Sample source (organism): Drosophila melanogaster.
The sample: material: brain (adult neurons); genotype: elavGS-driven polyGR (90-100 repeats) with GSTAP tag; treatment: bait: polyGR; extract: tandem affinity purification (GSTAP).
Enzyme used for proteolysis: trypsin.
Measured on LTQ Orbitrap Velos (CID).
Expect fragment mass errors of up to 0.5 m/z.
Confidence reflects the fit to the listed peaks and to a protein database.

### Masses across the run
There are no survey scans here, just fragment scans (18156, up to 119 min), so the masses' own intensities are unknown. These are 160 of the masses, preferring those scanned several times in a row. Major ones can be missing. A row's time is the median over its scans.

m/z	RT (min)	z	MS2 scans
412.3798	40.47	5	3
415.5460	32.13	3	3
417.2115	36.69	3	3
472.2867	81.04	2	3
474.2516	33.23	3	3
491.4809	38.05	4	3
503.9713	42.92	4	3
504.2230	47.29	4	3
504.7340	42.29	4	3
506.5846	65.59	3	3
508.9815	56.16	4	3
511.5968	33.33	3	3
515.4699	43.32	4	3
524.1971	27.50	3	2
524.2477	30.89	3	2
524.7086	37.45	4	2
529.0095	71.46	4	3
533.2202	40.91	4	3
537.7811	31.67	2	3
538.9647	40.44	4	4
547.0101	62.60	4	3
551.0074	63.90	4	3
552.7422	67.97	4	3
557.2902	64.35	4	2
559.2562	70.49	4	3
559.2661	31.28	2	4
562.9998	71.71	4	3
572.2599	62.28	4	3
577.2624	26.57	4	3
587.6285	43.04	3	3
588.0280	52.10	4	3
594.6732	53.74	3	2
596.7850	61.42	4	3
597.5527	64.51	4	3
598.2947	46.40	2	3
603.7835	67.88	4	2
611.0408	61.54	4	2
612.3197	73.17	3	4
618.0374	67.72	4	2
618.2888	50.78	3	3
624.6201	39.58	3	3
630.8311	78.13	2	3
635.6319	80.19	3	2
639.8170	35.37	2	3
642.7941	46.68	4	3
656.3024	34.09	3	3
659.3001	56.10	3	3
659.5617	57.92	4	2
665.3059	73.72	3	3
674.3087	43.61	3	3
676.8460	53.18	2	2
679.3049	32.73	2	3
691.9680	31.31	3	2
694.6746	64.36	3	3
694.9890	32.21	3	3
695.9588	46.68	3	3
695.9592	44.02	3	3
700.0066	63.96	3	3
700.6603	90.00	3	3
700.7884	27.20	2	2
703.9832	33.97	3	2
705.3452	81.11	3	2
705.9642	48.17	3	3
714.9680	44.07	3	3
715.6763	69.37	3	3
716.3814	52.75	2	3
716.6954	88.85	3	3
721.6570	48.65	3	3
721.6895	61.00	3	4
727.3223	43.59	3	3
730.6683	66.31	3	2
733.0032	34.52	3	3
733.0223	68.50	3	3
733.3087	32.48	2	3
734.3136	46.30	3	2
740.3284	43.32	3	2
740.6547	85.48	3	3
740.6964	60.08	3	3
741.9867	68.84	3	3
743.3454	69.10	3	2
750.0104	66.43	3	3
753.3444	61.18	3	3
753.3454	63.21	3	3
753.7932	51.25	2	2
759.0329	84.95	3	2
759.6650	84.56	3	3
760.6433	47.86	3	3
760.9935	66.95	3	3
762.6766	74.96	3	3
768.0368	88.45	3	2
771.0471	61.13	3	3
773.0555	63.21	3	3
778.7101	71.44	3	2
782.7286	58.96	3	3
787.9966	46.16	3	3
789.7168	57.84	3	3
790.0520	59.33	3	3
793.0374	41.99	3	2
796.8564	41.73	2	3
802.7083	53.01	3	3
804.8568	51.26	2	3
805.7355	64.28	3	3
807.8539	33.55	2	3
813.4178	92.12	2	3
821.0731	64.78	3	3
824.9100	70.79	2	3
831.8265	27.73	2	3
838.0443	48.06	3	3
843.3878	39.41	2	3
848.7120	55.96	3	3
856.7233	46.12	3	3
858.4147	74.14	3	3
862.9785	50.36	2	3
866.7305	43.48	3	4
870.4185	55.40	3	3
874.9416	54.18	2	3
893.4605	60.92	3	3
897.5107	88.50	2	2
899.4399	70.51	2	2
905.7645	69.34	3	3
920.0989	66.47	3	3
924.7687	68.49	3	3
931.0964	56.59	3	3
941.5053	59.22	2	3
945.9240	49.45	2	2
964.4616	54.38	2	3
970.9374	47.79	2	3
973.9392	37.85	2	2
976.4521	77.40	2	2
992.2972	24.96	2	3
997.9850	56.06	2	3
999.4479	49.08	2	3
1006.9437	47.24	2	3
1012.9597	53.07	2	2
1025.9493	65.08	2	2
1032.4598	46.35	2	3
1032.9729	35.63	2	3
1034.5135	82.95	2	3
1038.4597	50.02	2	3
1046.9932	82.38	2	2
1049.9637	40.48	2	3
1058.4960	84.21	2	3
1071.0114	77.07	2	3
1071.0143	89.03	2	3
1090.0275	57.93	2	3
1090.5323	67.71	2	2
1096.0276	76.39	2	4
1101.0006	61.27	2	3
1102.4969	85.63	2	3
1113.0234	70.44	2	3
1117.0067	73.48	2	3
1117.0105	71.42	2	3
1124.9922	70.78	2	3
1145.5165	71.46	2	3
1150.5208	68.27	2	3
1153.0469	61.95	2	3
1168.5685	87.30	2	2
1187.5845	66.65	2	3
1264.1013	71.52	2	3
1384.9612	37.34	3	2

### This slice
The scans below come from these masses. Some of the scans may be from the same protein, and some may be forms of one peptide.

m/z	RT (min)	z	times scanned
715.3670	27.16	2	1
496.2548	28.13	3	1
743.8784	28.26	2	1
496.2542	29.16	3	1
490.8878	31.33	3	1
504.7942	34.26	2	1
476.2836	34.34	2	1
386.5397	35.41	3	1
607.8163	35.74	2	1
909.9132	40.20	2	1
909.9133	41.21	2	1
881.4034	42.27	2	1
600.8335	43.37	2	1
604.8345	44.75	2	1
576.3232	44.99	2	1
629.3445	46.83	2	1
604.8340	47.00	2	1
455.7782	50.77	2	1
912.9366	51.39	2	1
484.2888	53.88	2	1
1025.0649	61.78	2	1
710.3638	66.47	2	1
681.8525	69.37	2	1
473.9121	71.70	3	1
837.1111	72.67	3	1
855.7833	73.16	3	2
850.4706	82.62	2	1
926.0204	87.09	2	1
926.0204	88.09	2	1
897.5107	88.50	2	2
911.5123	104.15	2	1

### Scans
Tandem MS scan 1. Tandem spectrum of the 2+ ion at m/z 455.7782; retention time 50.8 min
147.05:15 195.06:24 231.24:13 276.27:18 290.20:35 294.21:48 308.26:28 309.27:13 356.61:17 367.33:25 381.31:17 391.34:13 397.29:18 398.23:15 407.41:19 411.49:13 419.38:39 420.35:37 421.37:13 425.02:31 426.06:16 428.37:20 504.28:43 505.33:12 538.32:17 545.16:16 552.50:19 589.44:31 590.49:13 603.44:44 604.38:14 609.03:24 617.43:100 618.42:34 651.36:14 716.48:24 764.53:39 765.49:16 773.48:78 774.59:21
Possible identities:
#1 HGLPVIFK (very strong, 99%)
Ions assigned: {"y_1": 147.05, "b_2": 195.06, "y_2-H2O": 276.27, "b_3-H2O": 290.20, "y_2": 294.21, "b_3": 308.26, "y_3": 407.41, "b_5": 504.28, "b_5 isotope": 505.33, "y_5": 603.44, "y_5 isotope": 604.38, "b_6": 617.43, "b_6 isotope": 618.42, "y_6": 716.48, "b_7": 764.53, "b_7 isotope": 765.49, "y_7": 773.48, "y_7 isotope": 774.59}

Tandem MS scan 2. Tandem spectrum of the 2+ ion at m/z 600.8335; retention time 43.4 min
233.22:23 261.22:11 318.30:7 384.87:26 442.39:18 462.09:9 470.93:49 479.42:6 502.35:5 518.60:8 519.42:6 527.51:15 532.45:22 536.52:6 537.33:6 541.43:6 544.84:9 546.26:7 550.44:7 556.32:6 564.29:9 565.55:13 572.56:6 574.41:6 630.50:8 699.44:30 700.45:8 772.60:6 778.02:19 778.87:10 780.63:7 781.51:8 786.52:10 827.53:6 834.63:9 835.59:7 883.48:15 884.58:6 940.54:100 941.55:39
Possible identities:
#1 FIGPSPEVVQK (very strong, 99%)
Ions assigned: {"a_2": 233.22, "b_2": 261.22, "b_3": 318.30, "y_7-H2O^2+": 384.87, "y_8^2+": 442.39, "y_9^2+": 470.93, "b_5": 502.35, "y_10^2+": 527.51, "y_6": 699.44, "y_6 isotope": 700.45, "y_7": 786.52, "b_8": 827.53, "y_8": 883.48, "y_8 isotope": 884.58, "y_9": 940.54, "y_9 isotope": 941.55}

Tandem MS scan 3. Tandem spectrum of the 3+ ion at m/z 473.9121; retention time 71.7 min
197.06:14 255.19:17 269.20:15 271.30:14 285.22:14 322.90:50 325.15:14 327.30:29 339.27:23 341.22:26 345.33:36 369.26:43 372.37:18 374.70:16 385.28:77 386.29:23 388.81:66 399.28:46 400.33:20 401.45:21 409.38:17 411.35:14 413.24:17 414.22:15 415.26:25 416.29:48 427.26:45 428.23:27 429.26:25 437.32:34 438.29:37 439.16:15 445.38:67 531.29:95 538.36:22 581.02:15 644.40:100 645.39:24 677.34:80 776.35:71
Possible identities:
#1 SD(cam)FAQAVIDAGLR (weak, 50%)
#2 (cam)-SDFAQAVIDAGLR (very weak, 20%)
The fragments leave the site open.
Ions assigned, assuming the first: {"y_6^2+": 322.90, "y_3-H2O": 327.30, "b_6^2+": 339.27, "y_3": 345.33, "y_7^2+": 372.37, "b_7^2+": 388.81, "y_4": 416.29, "b_8^2+": 445.38, "y_5": 531.29, "b_10^2+": 538.36, "y_11^2+": 581.02, "y_6": 644.40, "y_6 isotope": 645.39, "b_6": 677.34, "b_7": 776.35}

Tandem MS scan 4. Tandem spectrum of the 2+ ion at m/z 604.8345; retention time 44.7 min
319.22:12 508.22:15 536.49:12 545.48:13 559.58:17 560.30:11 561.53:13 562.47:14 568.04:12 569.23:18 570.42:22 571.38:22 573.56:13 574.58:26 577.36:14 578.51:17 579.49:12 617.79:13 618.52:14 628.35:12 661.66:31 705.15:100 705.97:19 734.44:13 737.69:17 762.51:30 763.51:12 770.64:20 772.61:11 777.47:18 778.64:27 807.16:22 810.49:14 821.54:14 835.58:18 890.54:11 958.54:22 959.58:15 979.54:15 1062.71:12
Possible identities:
#1 HIE(cam)VQLLGDK (very weak, 35%)
Ions assigned: {"y_3": 319.22, "a_4": 508.22, "y_9^2+ or b_4": 536.49, "y_5": 545.48, "y_7": 772.61, "b_6": 777.47, "b_7": 890.54, "y_8": 958.54, "y_8 isotope": 959.58, "b_9": 1062.71}

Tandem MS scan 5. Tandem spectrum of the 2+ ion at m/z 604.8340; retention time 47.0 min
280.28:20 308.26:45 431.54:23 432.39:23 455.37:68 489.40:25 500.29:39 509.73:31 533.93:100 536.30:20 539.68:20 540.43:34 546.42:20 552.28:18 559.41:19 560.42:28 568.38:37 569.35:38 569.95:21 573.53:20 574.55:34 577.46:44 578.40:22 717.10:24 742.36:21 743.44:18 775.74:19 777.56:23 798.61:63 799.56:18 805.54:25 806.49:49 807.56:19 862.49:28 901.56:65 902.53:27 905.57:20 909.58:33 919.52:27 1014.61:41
Possible identities:
#1 H(cam)IEVQLLGDK (very weak, 35%)
#2 (cam)-HIEVQLLGDK (very weak, 5%)
The fragments leave the site open.
Ions assigned, assuming the first: {"a_2": 280.28, "b_2": 308.26, "b_4": 536.30, "b_6": 777.56, "y_8": 901.56, "y_8 isotope": 902.53, "y_9": 1014.61}

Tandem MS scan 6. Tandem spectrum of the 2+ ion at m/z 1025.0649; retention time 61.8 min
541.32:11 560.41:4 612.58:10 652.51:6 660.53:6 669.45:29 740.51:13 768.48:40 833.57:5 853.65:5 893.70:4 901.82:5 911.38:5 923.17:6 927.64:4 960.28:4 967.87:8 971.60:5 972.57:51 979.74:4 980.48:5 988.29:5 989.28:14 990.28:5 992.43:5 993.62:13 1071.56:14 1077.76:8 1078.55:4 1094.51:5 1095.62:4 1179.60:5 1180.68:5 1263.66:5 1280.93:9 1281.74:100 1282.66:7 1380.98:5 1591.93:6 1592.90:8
Possible identities:
#1 (cam)-VAAIEAGVPIVPGTDGPVTTK (very weak, 35%)
Ions assigned: {"b_5": 541.32, "b_6": 612.58, "b_7": 669.45, "a_8": 740.51, "b_8": 768.48, "y_10": 972.57, "y_11": 1071.56, "b_11": 1077.76, "y_13-H2O": 1263.66, "y_13": 1281.74, "y_13 isotope": 1282.66}

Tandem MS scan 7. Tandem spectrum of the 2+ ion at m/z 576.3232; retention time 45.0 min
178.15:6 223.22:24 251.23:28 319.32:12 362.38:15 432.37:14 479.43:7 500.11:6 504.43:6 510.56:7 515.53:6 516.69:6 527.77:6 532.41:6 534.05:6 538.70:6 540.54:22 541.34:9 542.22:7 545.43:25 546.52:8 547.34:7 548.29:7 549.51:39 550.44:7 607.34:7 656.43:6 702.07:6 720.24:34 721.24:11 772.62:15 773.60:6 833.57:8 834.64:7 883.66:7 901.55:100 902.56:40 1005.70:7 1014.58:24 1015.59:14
Possible identities:
#1 HIEVQLLGDK (very strong, 99%)
Ions assigned: {"a_2": 223.22, "b_2": 251.23, "y_3": 319.32, "b_3-H2O": 362.38, "y_4": 432.37, "b_4": 479.43, "y_5": 545.43, "y_5 isotope": 546.52, "b_5": 607.34, "y_6-NH3": 656.43, "b_6": 720.24, "b_6 isotope": 721.24, "y_7": 772.62, "y_7 isotope": 773.60, "b_7": 833.57, "y_8-H2O": 883.66, "y_8": 901.55, "y_8 isotope": 902.56, "b_9": 1005.70, "y_9": 1014.58, "y_9 isotope": 1015.59}

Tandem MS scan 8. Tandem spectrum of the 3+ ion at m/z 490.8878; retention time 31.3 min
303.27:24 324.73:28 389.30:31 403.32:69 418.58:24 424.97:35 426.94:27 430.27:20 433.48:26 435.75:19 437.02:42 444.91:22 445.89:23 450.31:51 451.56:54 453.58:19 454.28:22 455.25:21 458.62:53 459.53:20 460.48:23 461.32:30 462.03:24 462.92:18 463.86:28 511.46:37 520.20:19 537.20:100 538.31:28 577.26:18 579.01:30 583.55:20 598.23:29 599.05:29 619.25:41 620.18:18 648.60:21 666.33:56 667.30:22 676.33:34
Possible identities:
#1 KM(ox)E(cam)DVEESFQR (very weak, 20%)
#2 KM(ox)EDVE(cam)ESFQR (very weak, 20%)
#3 KM(ox)ED(cam)VEESFQR (very weak, 15%)
#4 (cam)-KM(ox)EDVEESFQR (very weak, 10%)
The fragments leave the site open.
Ions assigned, assuming the first: {"y_2": 303.27, "b_6^2+": 403.32, "y_3": 450.31, "b_8^2+": 511.46, "y_4": 537.20, "y_4 isotope": 538.31, "b_4": 577.26, "y_9^2+": 598.23, "y_5": 666.33, "y_5 isotope": 667.30, "b_5": 676.33}

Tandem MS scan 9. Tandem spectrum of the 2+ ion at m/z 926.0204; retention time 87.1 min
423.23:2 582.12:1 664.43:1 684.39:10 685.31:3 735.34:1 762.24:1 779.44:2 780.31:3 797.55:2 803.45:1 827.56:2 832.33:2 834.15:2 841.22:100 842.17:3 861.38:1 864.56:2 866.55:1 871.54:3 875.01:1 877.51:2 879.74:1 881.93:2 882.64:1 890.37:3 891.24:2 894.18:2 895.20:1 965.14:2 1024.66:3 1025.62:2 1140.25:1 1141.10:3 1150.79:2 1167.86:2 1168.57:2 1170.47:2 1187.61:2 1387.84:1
Possible identities:
#1 GLPPVEAYLNIPE(cam)LIR (very weak, 35%)
Ions assigned: {"y_5": 684.39, "y_5 isotope": 685.31, "y_6": 797.55, "y_14^2+": 841.22, "y_8": 1024.66, "y_8 isotope": 1025.62, "b_11-NH3": 1150.79}

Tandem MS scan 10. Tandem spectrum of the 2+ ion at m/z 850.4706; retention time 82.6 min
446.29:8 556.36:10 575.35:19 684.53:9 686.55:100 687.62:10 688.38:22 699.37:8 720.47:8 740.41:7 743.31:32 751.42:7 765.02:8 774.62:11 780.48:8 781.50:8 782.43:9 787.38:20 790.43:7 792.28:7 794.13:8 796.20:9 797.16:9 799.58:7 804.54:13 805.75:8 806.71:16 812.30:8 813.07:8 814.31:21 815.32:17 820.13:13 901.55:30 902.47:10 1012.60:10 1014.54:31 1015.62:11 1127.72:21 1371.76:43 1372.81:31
Possible identities:
#1 TNIPFLLNVLE(cam)NQK (weak, 55%)
#2 TNIPFLLNVLENQK(cam) (very weak, 5%)
The fragments leave the site open.
Ions assigned, assuming the first: {"b_5-NH3": 556.36, "y_4": 575.35, "b_6 or y_11^2+": 686.55, "y_5": 688.38, "y_12^2+": 743.31, "b_7-H2O": 781.50, "b_7-NH3": 782.43, "y_6": 787.38, "b_7": 799.58, "y_7": 901.55, "y_7 isotope": 902.47, "b_9": 1012.60, "y_8": 1014.54, "y_8 isotope": 1015.62, "y_9": 1127.72, "y_11": 1371.76, "y_11 isotope": 1372.81}

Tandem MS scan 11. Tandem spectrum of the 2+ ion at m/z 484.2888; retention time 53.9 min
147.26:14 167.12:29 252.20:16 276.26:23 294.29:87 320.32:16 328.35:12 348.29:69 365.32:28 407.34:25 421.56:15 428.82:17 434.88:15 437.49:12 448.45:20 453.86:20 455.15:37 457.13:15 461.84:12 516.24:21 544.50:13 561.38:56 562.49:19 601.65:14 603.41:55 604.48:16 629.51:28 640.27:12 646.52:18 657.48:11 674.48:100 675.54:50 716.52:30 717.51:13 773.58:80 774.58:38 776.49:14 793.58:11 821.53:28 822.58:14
Against scan 1, the neutral mass is about 57.02 Da heavier. The peaks in common include scan 1's y_1, y_2, y_3, y_5, y_6 and y_7. Shifted by that mass: that scan's b_2 to 252.20, b_3 to 365.32, b_5 to 561.38, b_6 to 674.48, b_7 to 821.53.
Possible identities:
#1 (cam)-HGLPVIFK (weak, 55%)
#2 H(cam)GLPVIFK (very weak, 35%)
The fragments leave the site open.
Ions assigned, assuming the first: {"y_1": 147.26, "a_1": 167.12, "b_2": 252.20, "y_2-H2O": 276.26, "y_2": 294.29, "b_3": 365.32, "y_3": 407.34, "b_5": 561.38, "b_5 isotope": 562.49, "y_5": 603.41, "y_5 isotope": 604.48, "a_6": 646.52, "b_6": 674.48, "b_6 isotope": 675.54, "y_6": 716.52, "y_6 isotope": 717.51, "y_7": 773.58, "y_7 isotope": 774.58, "a_7": 793.58, "b_7": 821.53, "b_7 isotope": 822.58}

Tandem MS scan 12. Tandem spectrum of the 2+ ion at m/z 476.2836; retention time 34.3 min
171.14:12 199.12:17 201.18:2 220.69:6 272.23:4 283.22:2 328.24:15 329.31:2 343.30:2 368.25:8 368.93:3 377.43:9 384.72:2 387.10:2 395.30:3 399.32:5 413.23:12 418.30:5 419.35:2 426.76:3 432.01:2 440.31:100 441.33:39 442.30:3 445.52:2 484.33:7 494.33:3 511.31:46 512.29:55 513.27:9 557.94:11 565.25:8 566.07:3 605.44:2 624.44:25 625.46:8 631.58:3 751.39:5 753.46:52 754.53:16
Possible identities:
#1 VVEIAPAPR (very strong, 99%)
Ions assigned: {"a_2": 171.14, "b_2": 199.12, "y_4^2+": 220.69, "y_2": 272.23, "b_3": 328.24, "y_3": 343.30, "y_7-H2O^2+": 368.25, "y_7^2+": 377.43, "y_8^2+": 426.76, "y_4": 440.31, "a_5": 484.33, "y_5": 511.31, "b_5": 512.29, "b_5 isotope": 513.27, "y_6": 624.44, "y_6 isotope": 625.46, "y_7": 753.46, "y_7 isotope": 754.53}

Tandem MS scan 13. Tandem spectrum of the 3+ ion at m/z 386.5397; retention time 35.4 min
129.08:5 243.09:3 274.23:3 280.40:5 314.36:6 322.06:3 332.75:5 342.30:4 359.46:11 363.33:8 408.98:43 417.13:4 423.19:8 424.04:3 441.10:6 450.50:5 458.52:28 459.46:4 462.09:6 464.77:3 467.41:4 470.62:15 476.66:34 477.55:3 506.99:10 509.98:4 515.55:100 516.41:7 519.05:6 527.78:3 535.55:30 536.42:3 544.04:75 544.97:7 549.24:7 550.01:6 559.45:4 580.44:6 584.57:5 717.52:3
Possible identities:
#1 AGNVVHLYER (very strong, 99%)
Ions assigned: {"b_2": 129.08, "b_3": 243.09, "b_4": 342.30, "y_5^2+": 359.46, "y_6^2+": 408.98, "y_7^2+": 458.52, "y_3": 467.41, "y_8^2+": 515.55, "y_9^2+": 544.04, "y_4": 580.44, "y_5": 717.52}

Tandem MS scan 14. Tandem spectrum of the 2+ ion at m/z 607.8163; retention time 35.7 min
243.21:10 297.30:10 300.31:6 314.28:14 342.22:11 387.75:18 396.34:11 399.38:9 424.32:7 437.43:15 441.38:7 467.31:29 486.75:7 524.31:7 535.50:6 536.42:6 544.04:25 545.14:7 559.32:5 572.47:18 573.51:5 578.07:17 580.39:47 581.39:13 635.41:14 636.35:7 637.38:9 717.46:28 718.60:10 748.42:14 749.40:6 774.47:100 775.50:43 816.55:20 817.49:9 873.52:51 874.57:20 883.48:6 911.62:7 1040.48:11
Possible identities: no reliable match

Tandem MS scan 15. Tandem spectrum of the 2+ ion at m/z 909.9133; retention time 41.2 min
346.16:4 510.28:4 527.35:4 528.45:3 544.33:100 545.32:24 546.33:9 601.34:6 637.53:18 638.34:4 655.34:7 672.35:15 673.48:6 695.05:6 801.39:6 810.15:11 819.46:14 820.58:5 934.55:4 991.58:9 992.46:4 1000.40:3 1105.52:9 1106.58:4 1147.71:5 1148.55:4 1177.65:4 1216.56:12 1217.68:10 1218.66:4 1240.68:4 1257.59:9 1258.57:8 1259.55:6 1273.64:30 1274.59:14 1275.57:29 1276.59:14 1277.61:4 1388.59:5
Possible identities:
#1 VTTEDPAND(cam)FQPNTGR (moderate, 75%)
Ions assigned: {"y_5-NH3": 527.35, "y_5": 544.33, "y_5 isotope": 545.32, "b_5": 546.33, "y_11^2+": 637.53, "y_6-NH3": 655.34, "y_6": 672.35, "y_6 isotope": 673.48, "y_12^2+": 695.05, "y_14^2+": 810.15, "y_7": 819.46, "y_7 isotope": 820.58, "y_8": 991.58, "y_8 isotope": 992.46, "b_9": 1000.40, "y_9": 1105.52, "y_9 isotope": 1106.58, "b_10": 1147.71, "b_10 isotope": 1148.55, "b_11-H2O": 1257.59, "y_11": 1273.64, "y_11 isotope": 1274.59, "b_11": 1275.57, "b_11 isotope": 1276.59, "y_12": 1388.59}

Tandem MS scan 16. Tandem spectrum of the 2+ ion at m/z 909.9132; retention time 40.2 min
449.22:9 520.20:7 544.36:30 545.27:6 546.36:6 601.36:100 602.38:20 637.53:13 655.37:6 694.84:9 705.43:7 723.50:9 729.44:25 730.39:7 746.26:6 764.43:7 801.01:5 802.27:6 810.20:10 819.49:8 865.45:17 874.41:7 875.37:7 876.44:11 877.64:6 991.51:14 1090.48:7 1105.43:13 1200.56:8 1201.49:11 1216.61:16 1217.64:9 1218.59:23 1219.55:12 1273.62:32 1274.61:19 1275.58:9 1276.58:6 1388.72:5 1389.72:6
Possible identities: no reliable match

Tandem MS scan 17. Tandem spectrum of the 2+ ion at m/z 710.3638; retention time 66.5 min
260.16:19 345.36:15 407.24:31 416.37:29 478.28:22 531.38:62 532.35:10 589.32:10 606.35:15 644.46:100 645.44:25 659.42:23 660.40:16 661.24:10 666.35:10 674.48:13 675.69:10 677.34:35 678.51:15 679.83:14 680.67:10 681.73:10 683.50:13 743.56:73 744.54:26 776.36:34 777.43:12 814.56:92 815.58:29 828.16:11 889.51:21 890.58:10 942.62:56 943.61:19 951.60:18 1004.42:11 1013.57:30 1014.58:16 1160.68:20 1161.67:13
Possible identities:
#1 (cam)-SDFAQAVIDAGLR (weak, 45%)
#2 SD(cam)FAQAVIDAGLR (very weak, 30%)
The fragments leave the site open.
Ions assigned, assuming the first: {"b_2": 260.16, "y_3": 345.36, "b_3": 407.24, "y_4": 416.37, "b_4": 478.28, "y_5": 531.38, "y_5 isotope": 532.35, "b_5-NH3": 589.32, "b_5": 606.35, "y_6": 644.46, "y_6 isotope": 645.44, "b_6-H2O": 659.42, "b_6": 677.34, "b_6 isotope": 678.51, "y_7": 743.56, "y_7 isotope": 744.54, "b_7": 776.36, "b_7 isotope": 777.43, "y_8": 814.56, "y_8 isotope": 815.58, "b_8": 889.51, "b_8 isotope": 890.58, "y_9": 942.62, "y_9 isotope": 943.61, "b_9": 1004.42, "y_10": 1013.57, "y_10 isotope": 1014.58, "y_11": 1160.68, "y_11 isotope": 1161.67}

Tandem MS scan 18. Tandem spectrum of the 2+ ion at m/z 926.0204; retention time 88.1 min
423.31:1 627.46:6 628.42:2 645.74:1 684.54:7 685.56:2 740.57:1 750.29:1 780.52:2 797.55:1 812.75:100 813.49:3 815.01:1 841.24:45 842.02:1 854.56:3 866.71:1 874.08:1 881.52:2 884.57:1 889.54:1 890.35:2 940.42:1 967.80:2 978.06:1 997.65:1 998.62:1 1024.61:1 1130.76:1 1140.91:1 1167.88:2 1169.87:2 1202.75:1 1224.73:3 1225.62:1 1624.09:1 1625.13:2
Possible identities:
#1 (cam)-GLPPVEAYLNIPELIR (very weak, 35%)
Ions assigned: {"y_5": 627.46, "y_5 isotope": 628.42, "y_6": 740.57, "y_14^2+": 812.75, "y_7": 854.56, "b_8": 884.57, "b_9": 997.65, "b_11": 1224.73, "b_11 isotope": 1225.62}

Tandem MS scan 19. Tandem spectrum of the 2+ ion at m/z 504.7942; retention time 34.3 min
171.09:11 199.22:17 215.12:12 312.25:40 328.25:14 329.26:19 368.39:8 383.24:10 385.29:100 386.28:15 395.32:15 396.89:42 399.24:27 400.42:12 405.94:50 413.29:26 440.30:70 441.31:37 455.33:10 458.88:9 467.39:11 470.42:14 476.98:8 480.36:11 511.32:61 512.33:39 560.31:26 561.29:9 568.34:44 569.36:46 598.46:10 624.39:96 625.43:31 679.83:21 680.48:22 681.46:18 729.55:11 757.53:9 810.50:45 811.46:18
Possible identities: no peptide assigned

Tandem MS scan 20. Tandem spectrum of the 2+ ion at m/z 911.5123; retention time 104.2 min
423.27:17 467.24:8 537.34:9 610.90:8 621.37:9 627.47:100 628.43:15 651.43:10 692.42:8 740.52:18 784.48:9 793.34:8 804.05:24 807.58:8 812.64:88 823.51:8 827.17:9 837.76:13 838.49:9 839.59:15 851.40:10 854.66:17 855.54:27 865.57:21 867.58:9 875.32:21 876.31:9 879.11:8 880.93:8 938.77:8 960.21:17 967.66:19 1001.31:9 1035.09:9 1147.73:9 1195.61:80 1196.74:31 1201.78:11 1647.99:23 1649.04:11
Possible identities:
#1 (fo)-GLPPVEAYLNIPELIR (strong, 90%)
Ions assigned: {"b_6": 621.37, "y_5": 627.47, "y_5 isotope": 628.43, "b_7": 692.42, "y_6": 740.52, "y_14^2+": 812.64, "y_7": 854.66, "b_8": 855.54, "y_8": 967.66, "b_11": 1195.61, "b_11 isotope": 1196.74, "y_10": 1201.78, "b_15": 1647.99, "b_15 isotope": 1649.04}

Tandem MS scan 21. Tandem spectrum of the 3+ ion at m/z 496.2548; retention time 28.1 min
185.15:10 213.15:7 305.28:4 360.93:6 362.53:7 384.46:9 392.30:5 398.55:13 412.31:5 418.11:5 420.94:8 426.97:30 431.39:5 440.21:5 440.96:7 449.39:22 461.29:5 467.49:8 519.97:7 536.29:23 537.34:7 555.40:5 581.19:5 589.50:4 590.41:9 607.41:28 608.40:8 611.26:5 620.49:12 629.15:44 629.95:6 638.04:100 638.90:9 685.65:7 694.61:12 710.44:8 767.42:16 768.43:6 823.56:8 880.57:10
Possible identities:
#1 VISH(cam)ASDLQSSASK (very weak, 35%)
#2 VISHASD(cam)LQSSASK (very weak, 30%)
The fragments leave the site open.
Ions assigned, assuming the first: {"a_2": 185.15, "b_2": 213.15, "y_3": 305.28, "y_7^2+": 360.93, "b_7^2+": 384.46, "y_4": 392.30, "b_8^2+": 440.96, "y_5-H2O": 461.29, "y_6-H2O": 589.50, "y_6-NH3": 590.41, "y_6": 607.41, "y_6 isotope": 608.40, "y_12-H2O^2+": 629.15, "y_12^2+": 638.04, "y_13^2+": 694.61, "b_7": 767.42, "b_7 isotope": 768.43, "b_8": 880.57}

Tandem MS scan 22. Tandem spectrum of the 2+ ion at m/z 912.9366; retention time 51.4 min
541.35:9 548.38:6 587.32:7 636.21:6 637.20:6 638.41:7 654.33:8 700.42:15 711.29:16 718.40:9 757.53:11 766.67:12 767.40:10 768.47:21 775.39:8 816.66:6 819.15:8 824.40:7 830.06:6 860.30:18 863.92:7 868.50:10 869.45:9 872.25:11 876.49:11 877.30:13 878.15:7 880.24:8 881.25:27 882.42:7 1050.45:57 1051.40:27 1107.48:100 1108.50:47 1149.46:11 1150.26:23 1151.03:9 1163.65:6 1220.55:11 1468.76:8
Possible identities:
#1 VAEGM(ox)TLPELGYTQD(cam)K (very weak, 15%)
#2 (cam)-VAEGM(ox)TLPELGYTQDK (very weak, 10%)
#3 VAEGM(ox)TLPE(cam)LGYTQDK (very weak, 10%)
The fragments leave the site open.
Ions assigned, assuming the first: {"y_4": 548.38, "b_6-H2O": 587.32, "b_7-H2O": 700.42, "y_5": 711.29, "b_7": 718.40, "y_6": 768.47, "y_7": 881.25, "y_7 isotope": 882.42, "y_9": 1107.48, "y_9 isotope": 1108.50, "y_10": 1220.55, "y_12": 1468.76}

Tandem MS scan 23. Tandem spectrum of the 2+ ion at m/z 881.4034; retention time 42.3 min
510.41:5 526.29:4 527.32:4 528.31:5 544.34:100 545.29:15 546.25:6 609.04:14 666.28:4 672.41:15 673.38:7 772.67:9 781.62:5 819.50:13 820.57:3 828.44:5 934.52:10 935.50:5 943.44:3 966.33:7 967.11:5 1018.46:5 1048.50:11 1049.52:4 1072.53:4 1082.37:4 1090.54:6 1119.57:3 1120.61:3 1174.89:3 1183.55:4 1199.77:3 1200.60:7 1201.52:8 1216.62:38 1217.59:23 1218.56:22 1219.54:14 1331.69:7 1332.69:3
Possible identities:
#1 VTTEDPANDFQPNTGR (very strong, 99%)
Ions assigned: {"y_5-H2O": 526.29, "b_5-H2O": 528.31, "y_5": 544.34, "y_5 isotope": 545.29, "b_5": 546.25, "y_11^2+": 609.04, "y_12^2+": 666.28, "y_6": 672.41, "y_6 isotope": 673.38, "y_14-H2O^2+": 772.67, "y_14^2+": 781.62, "y_7": 819.50, "y_7 isotope": 820.57, "b_8": 828.44, "y_8": 934.52, "y_8 isotope": 935.50, "b_9": 943.44, "y_9": 1048.50, "y_9 isotope": 1049.52, "b_10-H2O": 1072.53, "b_10": 1090.54, "y_10": 1119.57, "b_11-H2O": 1200.60, "b_11-NH3": 1201.52, "y_11": 1216.62, "y_11 isotope": 1217.59, "y_12": 1331.69, "y_12 isotope": 1332.69}

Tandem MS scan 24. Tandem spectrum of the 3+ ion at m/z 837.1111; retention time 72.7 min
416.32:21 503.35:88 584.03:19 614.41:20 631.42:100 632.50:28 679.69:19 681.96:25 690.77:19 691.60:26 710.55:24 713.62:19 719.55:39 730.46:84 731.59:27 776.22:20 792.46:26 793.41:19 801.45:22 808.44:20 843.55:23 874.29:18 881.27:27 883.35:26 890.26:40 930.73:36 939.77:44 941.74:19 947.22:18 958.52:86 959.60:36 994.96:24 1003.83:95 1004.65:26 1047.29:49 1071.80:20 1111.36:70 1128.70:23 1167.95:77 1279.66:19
Possible identities:
#1 LQVEHTVTEEITGIDLVQSQIR as its M+1 isotope (moderate, 65%)
#2 LQ(deam)VEHTVTEEITGIDLVQSQIR (very weak, 20%)
Deamidation and a 13C precursor both add about 1 Da.
Ions assigned, assuming the first: {"y_3": 416.32, "y_4": 503.35, "b_10^2+": 584.03, "y_5-NH3": 614.41, "y_5": 631.42, "y_5 isotope": 632.50, "b_12-H2O^2+": 681.96, "b_12^2+": 690.77, "b_13-H2O^2+": 710.55, "b_13^2+": 719.55, "y_6": 730.46, "y_6 isotope": 731.59, "b_14^2+": 776.22, "y_7": 843.55, "b_16^2+": 890.26, "b_17-H2O^2+": 930.73, "b_17^2+": 939.77, "y_8": 958.52, "y_8 isotope": 959.60, "b_18^2+": 1003.83, "b_19^2+": 1047.29, "y_9": 1071.80, "b_20^2+": 1111.36, "y_10": 1128.70, "b_21^2+": 1167.95, "b_11": 1279.66}

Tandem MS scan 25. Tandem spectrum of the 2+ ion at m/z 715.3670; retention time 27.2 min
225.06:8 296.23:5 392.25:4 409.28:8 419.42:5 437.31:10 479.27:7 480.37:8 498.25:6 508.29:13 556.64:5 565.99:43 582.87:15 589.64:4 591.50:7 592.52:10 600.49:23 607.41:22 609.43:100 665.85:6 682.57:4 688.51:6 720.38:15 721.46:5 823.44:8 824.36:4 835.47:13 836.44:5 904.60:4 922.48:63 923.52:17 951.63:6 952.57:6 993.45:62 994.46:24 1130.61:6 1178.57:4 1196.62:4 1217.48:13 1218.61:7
Possible identities:
#1 VISHASDLQSSASK (very strong, 99%)
Ions assigned: {"y_4": 392.25, "a_4": 409.28, "b_4": 437.31, "y_5": 479.27, "a_5": 480.37, "b_5": 508.29, "y_11^2+": 565.99, "y_12-H2O^2+": 600.49, "y_6": 607.41, "y_12^2+": 609.43, "y_13^2+": 665.85, "y_7": 720.38, "y_7 isotope": 721.46, "b_8": 823.44, "b_8 isotope": 824.36, "y_8": 835.47, "y_8 isotope": 836.44, "y_9-H2O": 904.60, "y_9": 922.48, "y_9 isotope": 923.52, "b_9": 951.63, "y_10": 993.45, "y_10 isotope": 994.46, "y_11": 1130.61, "b_12-H2O": 1178.57, "b_12": 1196.62, "y_12": 1217.48, "y_12 isotope": 1218.61}

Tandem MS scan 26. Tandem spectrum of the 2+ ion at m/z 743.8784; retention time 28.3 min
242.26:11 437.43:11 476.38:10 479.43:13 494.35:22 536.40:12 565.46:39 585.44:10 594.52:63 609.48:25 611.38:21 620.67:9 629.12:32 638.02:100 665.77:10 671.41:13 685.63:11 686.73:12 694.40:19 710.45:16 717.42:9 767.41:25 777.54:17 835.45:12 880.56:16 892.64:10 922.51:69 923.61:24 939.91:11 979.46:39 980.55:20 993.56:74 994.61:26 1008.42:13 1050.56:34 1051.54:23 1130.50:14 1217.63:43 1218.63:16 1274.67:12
Possible identities:
#1 VISH(cam)ASDLQSSASK (weak, 40%)
#2 (cam)-VISHASDLQSSASK (very weak, 30%)
The fragments leave the site open.
Ions assigned, assuming the first: {"b_4-H2O": 476.38, "y_5": 479.43, "b_4": 494.35, "b_5": 565.46, "y_11-H2O^2+": 585.44, "y_11^2+": 594.52, "y_12^2+": 638.02, "y_13^2+": 694.40, "b_7": 767.41, "y_8": 835.45, "b_8": 880.56, "y_9": 922.51, "y_9 isotope": 923.61, "y_10": 993.56, "y_10 isotope": 994.61, "y_12": 1274.67}

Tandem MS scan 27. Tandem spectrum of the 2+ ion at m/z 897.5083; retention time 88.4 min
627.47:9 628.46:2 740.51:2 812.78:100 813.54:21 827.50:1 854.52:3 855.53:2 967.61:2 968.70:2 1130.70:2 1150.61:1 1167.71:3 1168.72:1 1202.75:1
Compared with scan 20, this peptide measures about 28.01 Da lighter. Recurring here: scan 20's y_5, y_6, y_7, y_8 and y_14^2+. Moved by the same mass: that scan's b_8 to 827.50, b_11 to 1167.71.
Possible identities:
#1 GLPPVEAYLNIPELIR (strong, 90%)
Ions assigned: {"y_5": 627.47, "y_5 isotope": 628.46, "y_6": 740.51, "y_14^2+": 812.78, "b_8": 827.50, "y_7": 854.52, "y_7 isotope": 855.53, "y_8": 967.61, "y_8 isotope": 968.70, "y_9": 1130.70, "b_11-NH3": 1150.61, "b_11": 1167.71, "b_11 isotope": 1168.72}

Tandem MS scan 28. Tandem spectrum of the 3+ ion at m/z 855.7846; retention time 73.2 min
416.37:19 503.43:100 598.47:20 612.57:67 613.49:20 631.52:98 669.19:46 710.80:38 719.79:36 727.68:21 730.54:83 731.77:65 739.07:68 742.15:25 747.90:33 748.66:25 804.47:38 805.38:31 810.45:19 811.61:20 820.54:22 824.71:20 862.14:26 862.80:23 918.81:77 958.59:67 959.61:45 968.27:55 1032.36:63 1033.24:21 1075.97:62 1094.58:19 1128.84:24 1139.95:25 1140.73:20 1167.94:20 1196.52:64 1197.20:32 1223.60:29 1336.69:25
Possible identities:
#1 LQVEH(cam)TVTEEITGIDLVQSQIR (very weak, 30%)
#2 LQVE(cam)HTVTEEITGIDLVQSQIR (very weak, 15%)
#3 LQVEHTVTE(cam)EITGIDLVQSQIR (very weak, 15%)
#4 (cam)-LQVEHTVTEEITGIDLVQSQIR (very weak, 10%)
The fragments leave the site open.
Ions assigned, assuming the first: {"y_3": 416.37, "y_4": 503.43, "b_10^2+": 612.57, "y_5": 631.52, "b_11^2+": 669.19, "b_12^2+": 719.79, "y_13-H2O^2+": 727.68, "y_6": 730.54, "b_13-H2O^2+": 739.07, "b_13^2+": 747.90, "b_14^2+": 804.47, "b_15^2+": 862.14, "b_16^2+": 918.81, "y_8": 958.59, "y_8 isotope": 959.61, "b_17^2+": 968.27, "b_18^2+": 1032.36, "b_19^2+": 1075.97, "b_9": 1094.58, "y_10": 1128.84, "b_20^2+": 1139.95, "b_21^2+": 1196.52, "b_10": 1223.60, "b_11": 1336.69}

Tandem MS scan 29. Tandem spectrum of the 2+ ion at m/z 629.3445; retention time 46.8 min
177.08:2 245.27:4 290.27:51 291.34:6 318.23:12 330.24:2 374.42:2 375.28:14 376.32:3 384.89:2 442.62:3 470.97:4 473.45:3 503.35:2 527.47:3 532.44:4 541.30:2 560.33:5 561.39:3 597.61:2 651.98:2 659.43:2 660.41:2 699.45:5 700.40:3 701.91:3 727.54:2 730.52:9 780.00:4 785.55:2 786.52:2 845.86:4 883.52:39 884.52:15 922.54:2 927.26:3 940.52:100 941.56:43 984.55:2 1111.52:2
Against scan 2, the neutral mass is about 57.02 Da heavier. Recurring here: scan 2's y_6, y_8, y_9, y_9^2+ and y_10^2+. Moved by the same mass: that scan's b_2 to 318.23, b_3 to 375.28, b_8 to 884.52.
Possible identities:
#1 (cam)-FIGPSPEVVQK (strong, 85%)
Ions assigned: {"a_1": 177.08, "a_2": 290.27, "b_2": 318.23, "y_3": 374.42, "b_3": 375.28, "b_3 isotope": 376.32, "y_9^2+": 470.97, "y_4": 473.45, "y_10^2+": 527.47, "b_5-H2O": 541.30, "y_6": 699.45, "y_6 isotope": 700.40, "y_8": 883.52, "b_8": 884.52, "y_9-H2O": 922.54, "y_9": 940.52, "y_9 isotope": 941.56, "b_10": 1111.52}

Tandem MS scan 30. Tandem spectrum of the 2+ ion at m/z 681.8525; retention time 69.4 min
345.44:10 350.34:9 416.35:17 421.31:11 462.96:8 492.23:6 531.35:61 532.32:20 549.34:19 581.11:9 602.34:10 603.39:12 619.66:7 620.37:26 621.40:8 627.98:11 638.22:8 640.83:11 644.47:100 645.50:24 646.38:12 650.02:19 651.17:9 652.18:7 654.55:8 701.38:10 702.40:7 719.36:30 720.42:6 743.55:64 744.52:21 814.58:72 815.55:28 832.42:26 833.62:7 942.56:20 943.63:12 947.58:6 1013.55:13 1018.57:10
Possible identities:
#1 SDFAQAVIDAGLR (very strong, 99%)
Ions assigned: {"y_3": 345.44, "b_3": 350.34, "y_4": 416.35, "b_4": 421.31, "y_9-H2O^2+": 462.96, "y_5": 531.35, "b_5": 549.34, "y_11^2+": 581.11, "b_6-H2O": 602.34, "b_6-NH3": 603.39, "b_6": 620.37, "b_6 isotope": 621.40, "y_6": 644.47, "y_6 isotope": 645.50, "b_7-H2O": 701.38, "b_7": 719.36, "b_7 isotope": 720.42, "y_7": 743.55, "y_7 isotope": 744.52, "y_8": 814.58, "y_8 isotope": 815.55, "b_8": 832.42, "b_8 isotope": 833.62, "y_9": 942.56, "y_9 isotope": 943.63, "b_9": 947.58, "y_10": 1013.55, "b_10": 1018.57}

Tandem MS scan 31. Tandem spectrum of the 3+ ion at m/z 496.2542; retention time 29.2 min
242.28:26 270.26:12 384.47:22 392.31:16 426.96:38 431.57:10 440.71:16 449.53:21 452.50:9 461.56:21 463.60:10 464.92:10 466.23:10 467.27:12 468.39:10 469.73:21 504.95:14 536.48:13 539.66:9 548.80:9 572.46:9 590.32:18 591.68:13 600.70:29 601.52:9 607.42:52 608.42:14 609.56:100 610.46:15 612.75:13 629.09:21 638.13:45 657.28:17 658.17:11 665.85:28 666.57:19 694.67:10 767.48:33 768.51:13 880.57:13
Possible identities:
#1 (cam)-VISHASDLQSSASK (weak, 50%)
#2 VISH(cam)ASDLQSSASK (very weak, 10%)
#3 VISHASD(cam)LQSSASK (very weak, 5%)
The fragments leave the site open.
Ions assigned, assuming the first: {"a_2": 242.28, "b_2": 270.26, "b_7^2+": 384.47, "y_4": 392.31, "b_8^2+": 440.71, "b_9^2+": 504.95, "y_6-NH3": 590.32, "y_6": 607.42, "y_6 isotope": 608.42, "y_12^2+": 609.56, "y_13^2+": 665.85, "b_7": 767.48, "b_7 isotope": 768.51, "b_8": 880.57}

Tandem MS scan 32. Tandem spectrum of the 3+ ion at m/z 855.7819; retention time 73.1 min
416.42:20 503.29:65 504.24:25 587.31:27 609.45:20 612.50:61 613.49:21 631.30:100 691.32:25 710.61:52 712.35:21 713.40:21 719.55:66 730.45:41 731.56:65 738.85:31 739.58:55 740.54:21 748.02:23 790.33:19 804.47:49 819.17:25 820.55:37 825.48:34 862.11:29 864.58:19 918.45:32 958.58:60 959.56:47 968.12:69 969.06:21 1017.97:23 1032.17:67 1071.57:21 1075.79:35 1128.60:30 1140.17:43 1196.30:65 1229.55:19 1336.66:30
Possible identities:
#1 LQVEH(cam)TVTEEITGIDLVQSQIR (very weak, 15%)
#2 (cam)-LQVEHTVTEEITGIDLVQSQIR (very weak, 10%)
#3 LQVE(cam)HTVTEEITGIDLVQSQIR (very weak, 5%)
#4 LQVEHTVTE(cam)EITGIDLVQSQIR (very weak, 5%)
The fragments leave the site open.
Ions assigned, assuming the first: {"y_3": 416.42, "y_4": 503.29, "y_4 isotope": 504.24, "b_10^2+": 612.50, "y_5": 631.30, "y_6-H2O": 712.35, "y_6-NH3": 713.40, "b_12^2+": 719.55, "y_6": 730.45, "b_13-H2O^2+": 738.85, "b_13^2+": 748.02, "b_14^2+": 804.47, "b_15^2+": 862.11, "b_7": 864.58, "b_16^2+": 918.45, "y_8": 958.58, "b_17^2+": 968.12, "b_18^2+": 1032.17, "y_9": 1071.57, "b_19^2+": 1075.79, "y_10": 1128.60, "b_21^2+": 1196.30, "y_11": 1229.55, "b_11": 1336.66}

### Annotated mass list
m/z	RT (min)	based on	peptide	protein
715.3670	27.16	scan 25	VISHASDLQSSASK	Pcb
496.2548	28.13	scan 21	VISH(cam)ASDLQSSASK (only a guess)	Pcb, if the peptide is right
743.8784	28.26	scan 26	VISH(cam)ASDLQSSASK (only a guess)	Pcb, if the peptide is right
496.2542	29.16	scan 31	(cam)-VISHASDLQSSASK (only a guess)	Pcb, if the peptide is right
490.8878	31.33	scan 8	KM(ox)E(cam)DVEESFQR (only a guess)	Pcb, if the peptide is right
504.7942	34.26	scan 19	unknown	-
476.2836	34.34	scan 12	VVEIAPAPR	Pcb
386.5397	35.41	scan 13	AGNVVHLYER	Pcb
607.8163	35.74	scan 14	unknown	-
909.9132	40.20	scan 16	unknown	-
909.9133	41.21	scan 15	VTTEDPAND(cam)FQPNTGR (uncertain)	Pcb, if the peptide is right
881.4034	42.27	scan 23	VTTEDPANDFQPNTGR	Pcb
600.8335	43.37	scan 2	FIGPSPEVVQK	Pcb
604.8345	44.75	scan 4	HIE(cam)VQLLGDK (only a guess)	Pcb, if the peptide is right
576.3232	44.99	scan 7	HIEVQLLGDK	Pcb
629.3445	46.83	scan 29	(cam)-FIGPSPEVVQK	Pcb
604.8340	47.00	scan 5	H(cam)IEVQLLGDK (only a guess)	Pcb, if the peptide is right
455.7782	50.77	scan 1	HGLPVIFK	Pcb
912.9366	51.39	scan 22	VAEGM(ox)TLPELGYTQD(cam)K (only a guess)	Pcb, if the peptide is right
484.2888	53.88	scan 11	(cam)-HGLPVIFK (site uncertain)	Pcb
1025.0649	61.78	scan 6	(cam)-VAAIEAGVPIVPGTDGPVTTK (only a guess)	Pcb, if the peptide is right
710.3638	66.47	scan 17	(cam)-SDFAQAVIDAGLR (only a guess)	Pcb, if the peptide is right
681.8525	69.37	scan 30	SDFAQAVIDAGLR	Pcb
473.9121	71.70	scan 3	SD(cam)FAQAVIDAGLR (only a guess)	Pcb, if the peptide is right
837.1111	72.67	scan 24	LQVEHTVTEEITGIDLVQSQIR as its M+1 isotope (uncertain)	Pcb
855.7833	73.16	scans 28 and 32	LQVEH(cam)TVTEEITGIDLVQSQIR (only a guess)	Pcb, if the peptide is right
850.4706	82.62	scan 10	TNIPFLLNVLE(cam)NQK (uncertain)	Pcb, if the peptide is right
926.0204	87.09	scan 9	GLPPVEAYLNIPE(cam)LIR (only a guess)	Pcb, if the peptide is right
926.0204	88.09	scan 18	(cam)-GLPPVEAYLNIPELIR (only a guess)	Pcb, if the peptide is right
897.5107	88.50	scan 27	GLPPVEAYLNIPELIR	Pcb
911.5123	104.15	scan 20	(fo)-GLPPVEAYLNIPELIR	Pcb

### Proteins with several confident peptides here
- Scans 1, 2, 7, 11, 12, 13, 20, 23, 24, 25, 27, 29 and 30: 10 peptides of Pyruvate carboxylase (Pcb, Q0E9E2). These scans cover residues 91-106, 127-150, 189-196, 246-265, 276-284, 331-352, 380-395 and 431-444 of its 1197 residues. Scans 3, 4, 5, 6, 8, 9, 10, 15, 17, 18, 21, 22, 26, 28, 31 and 32 may belong here too.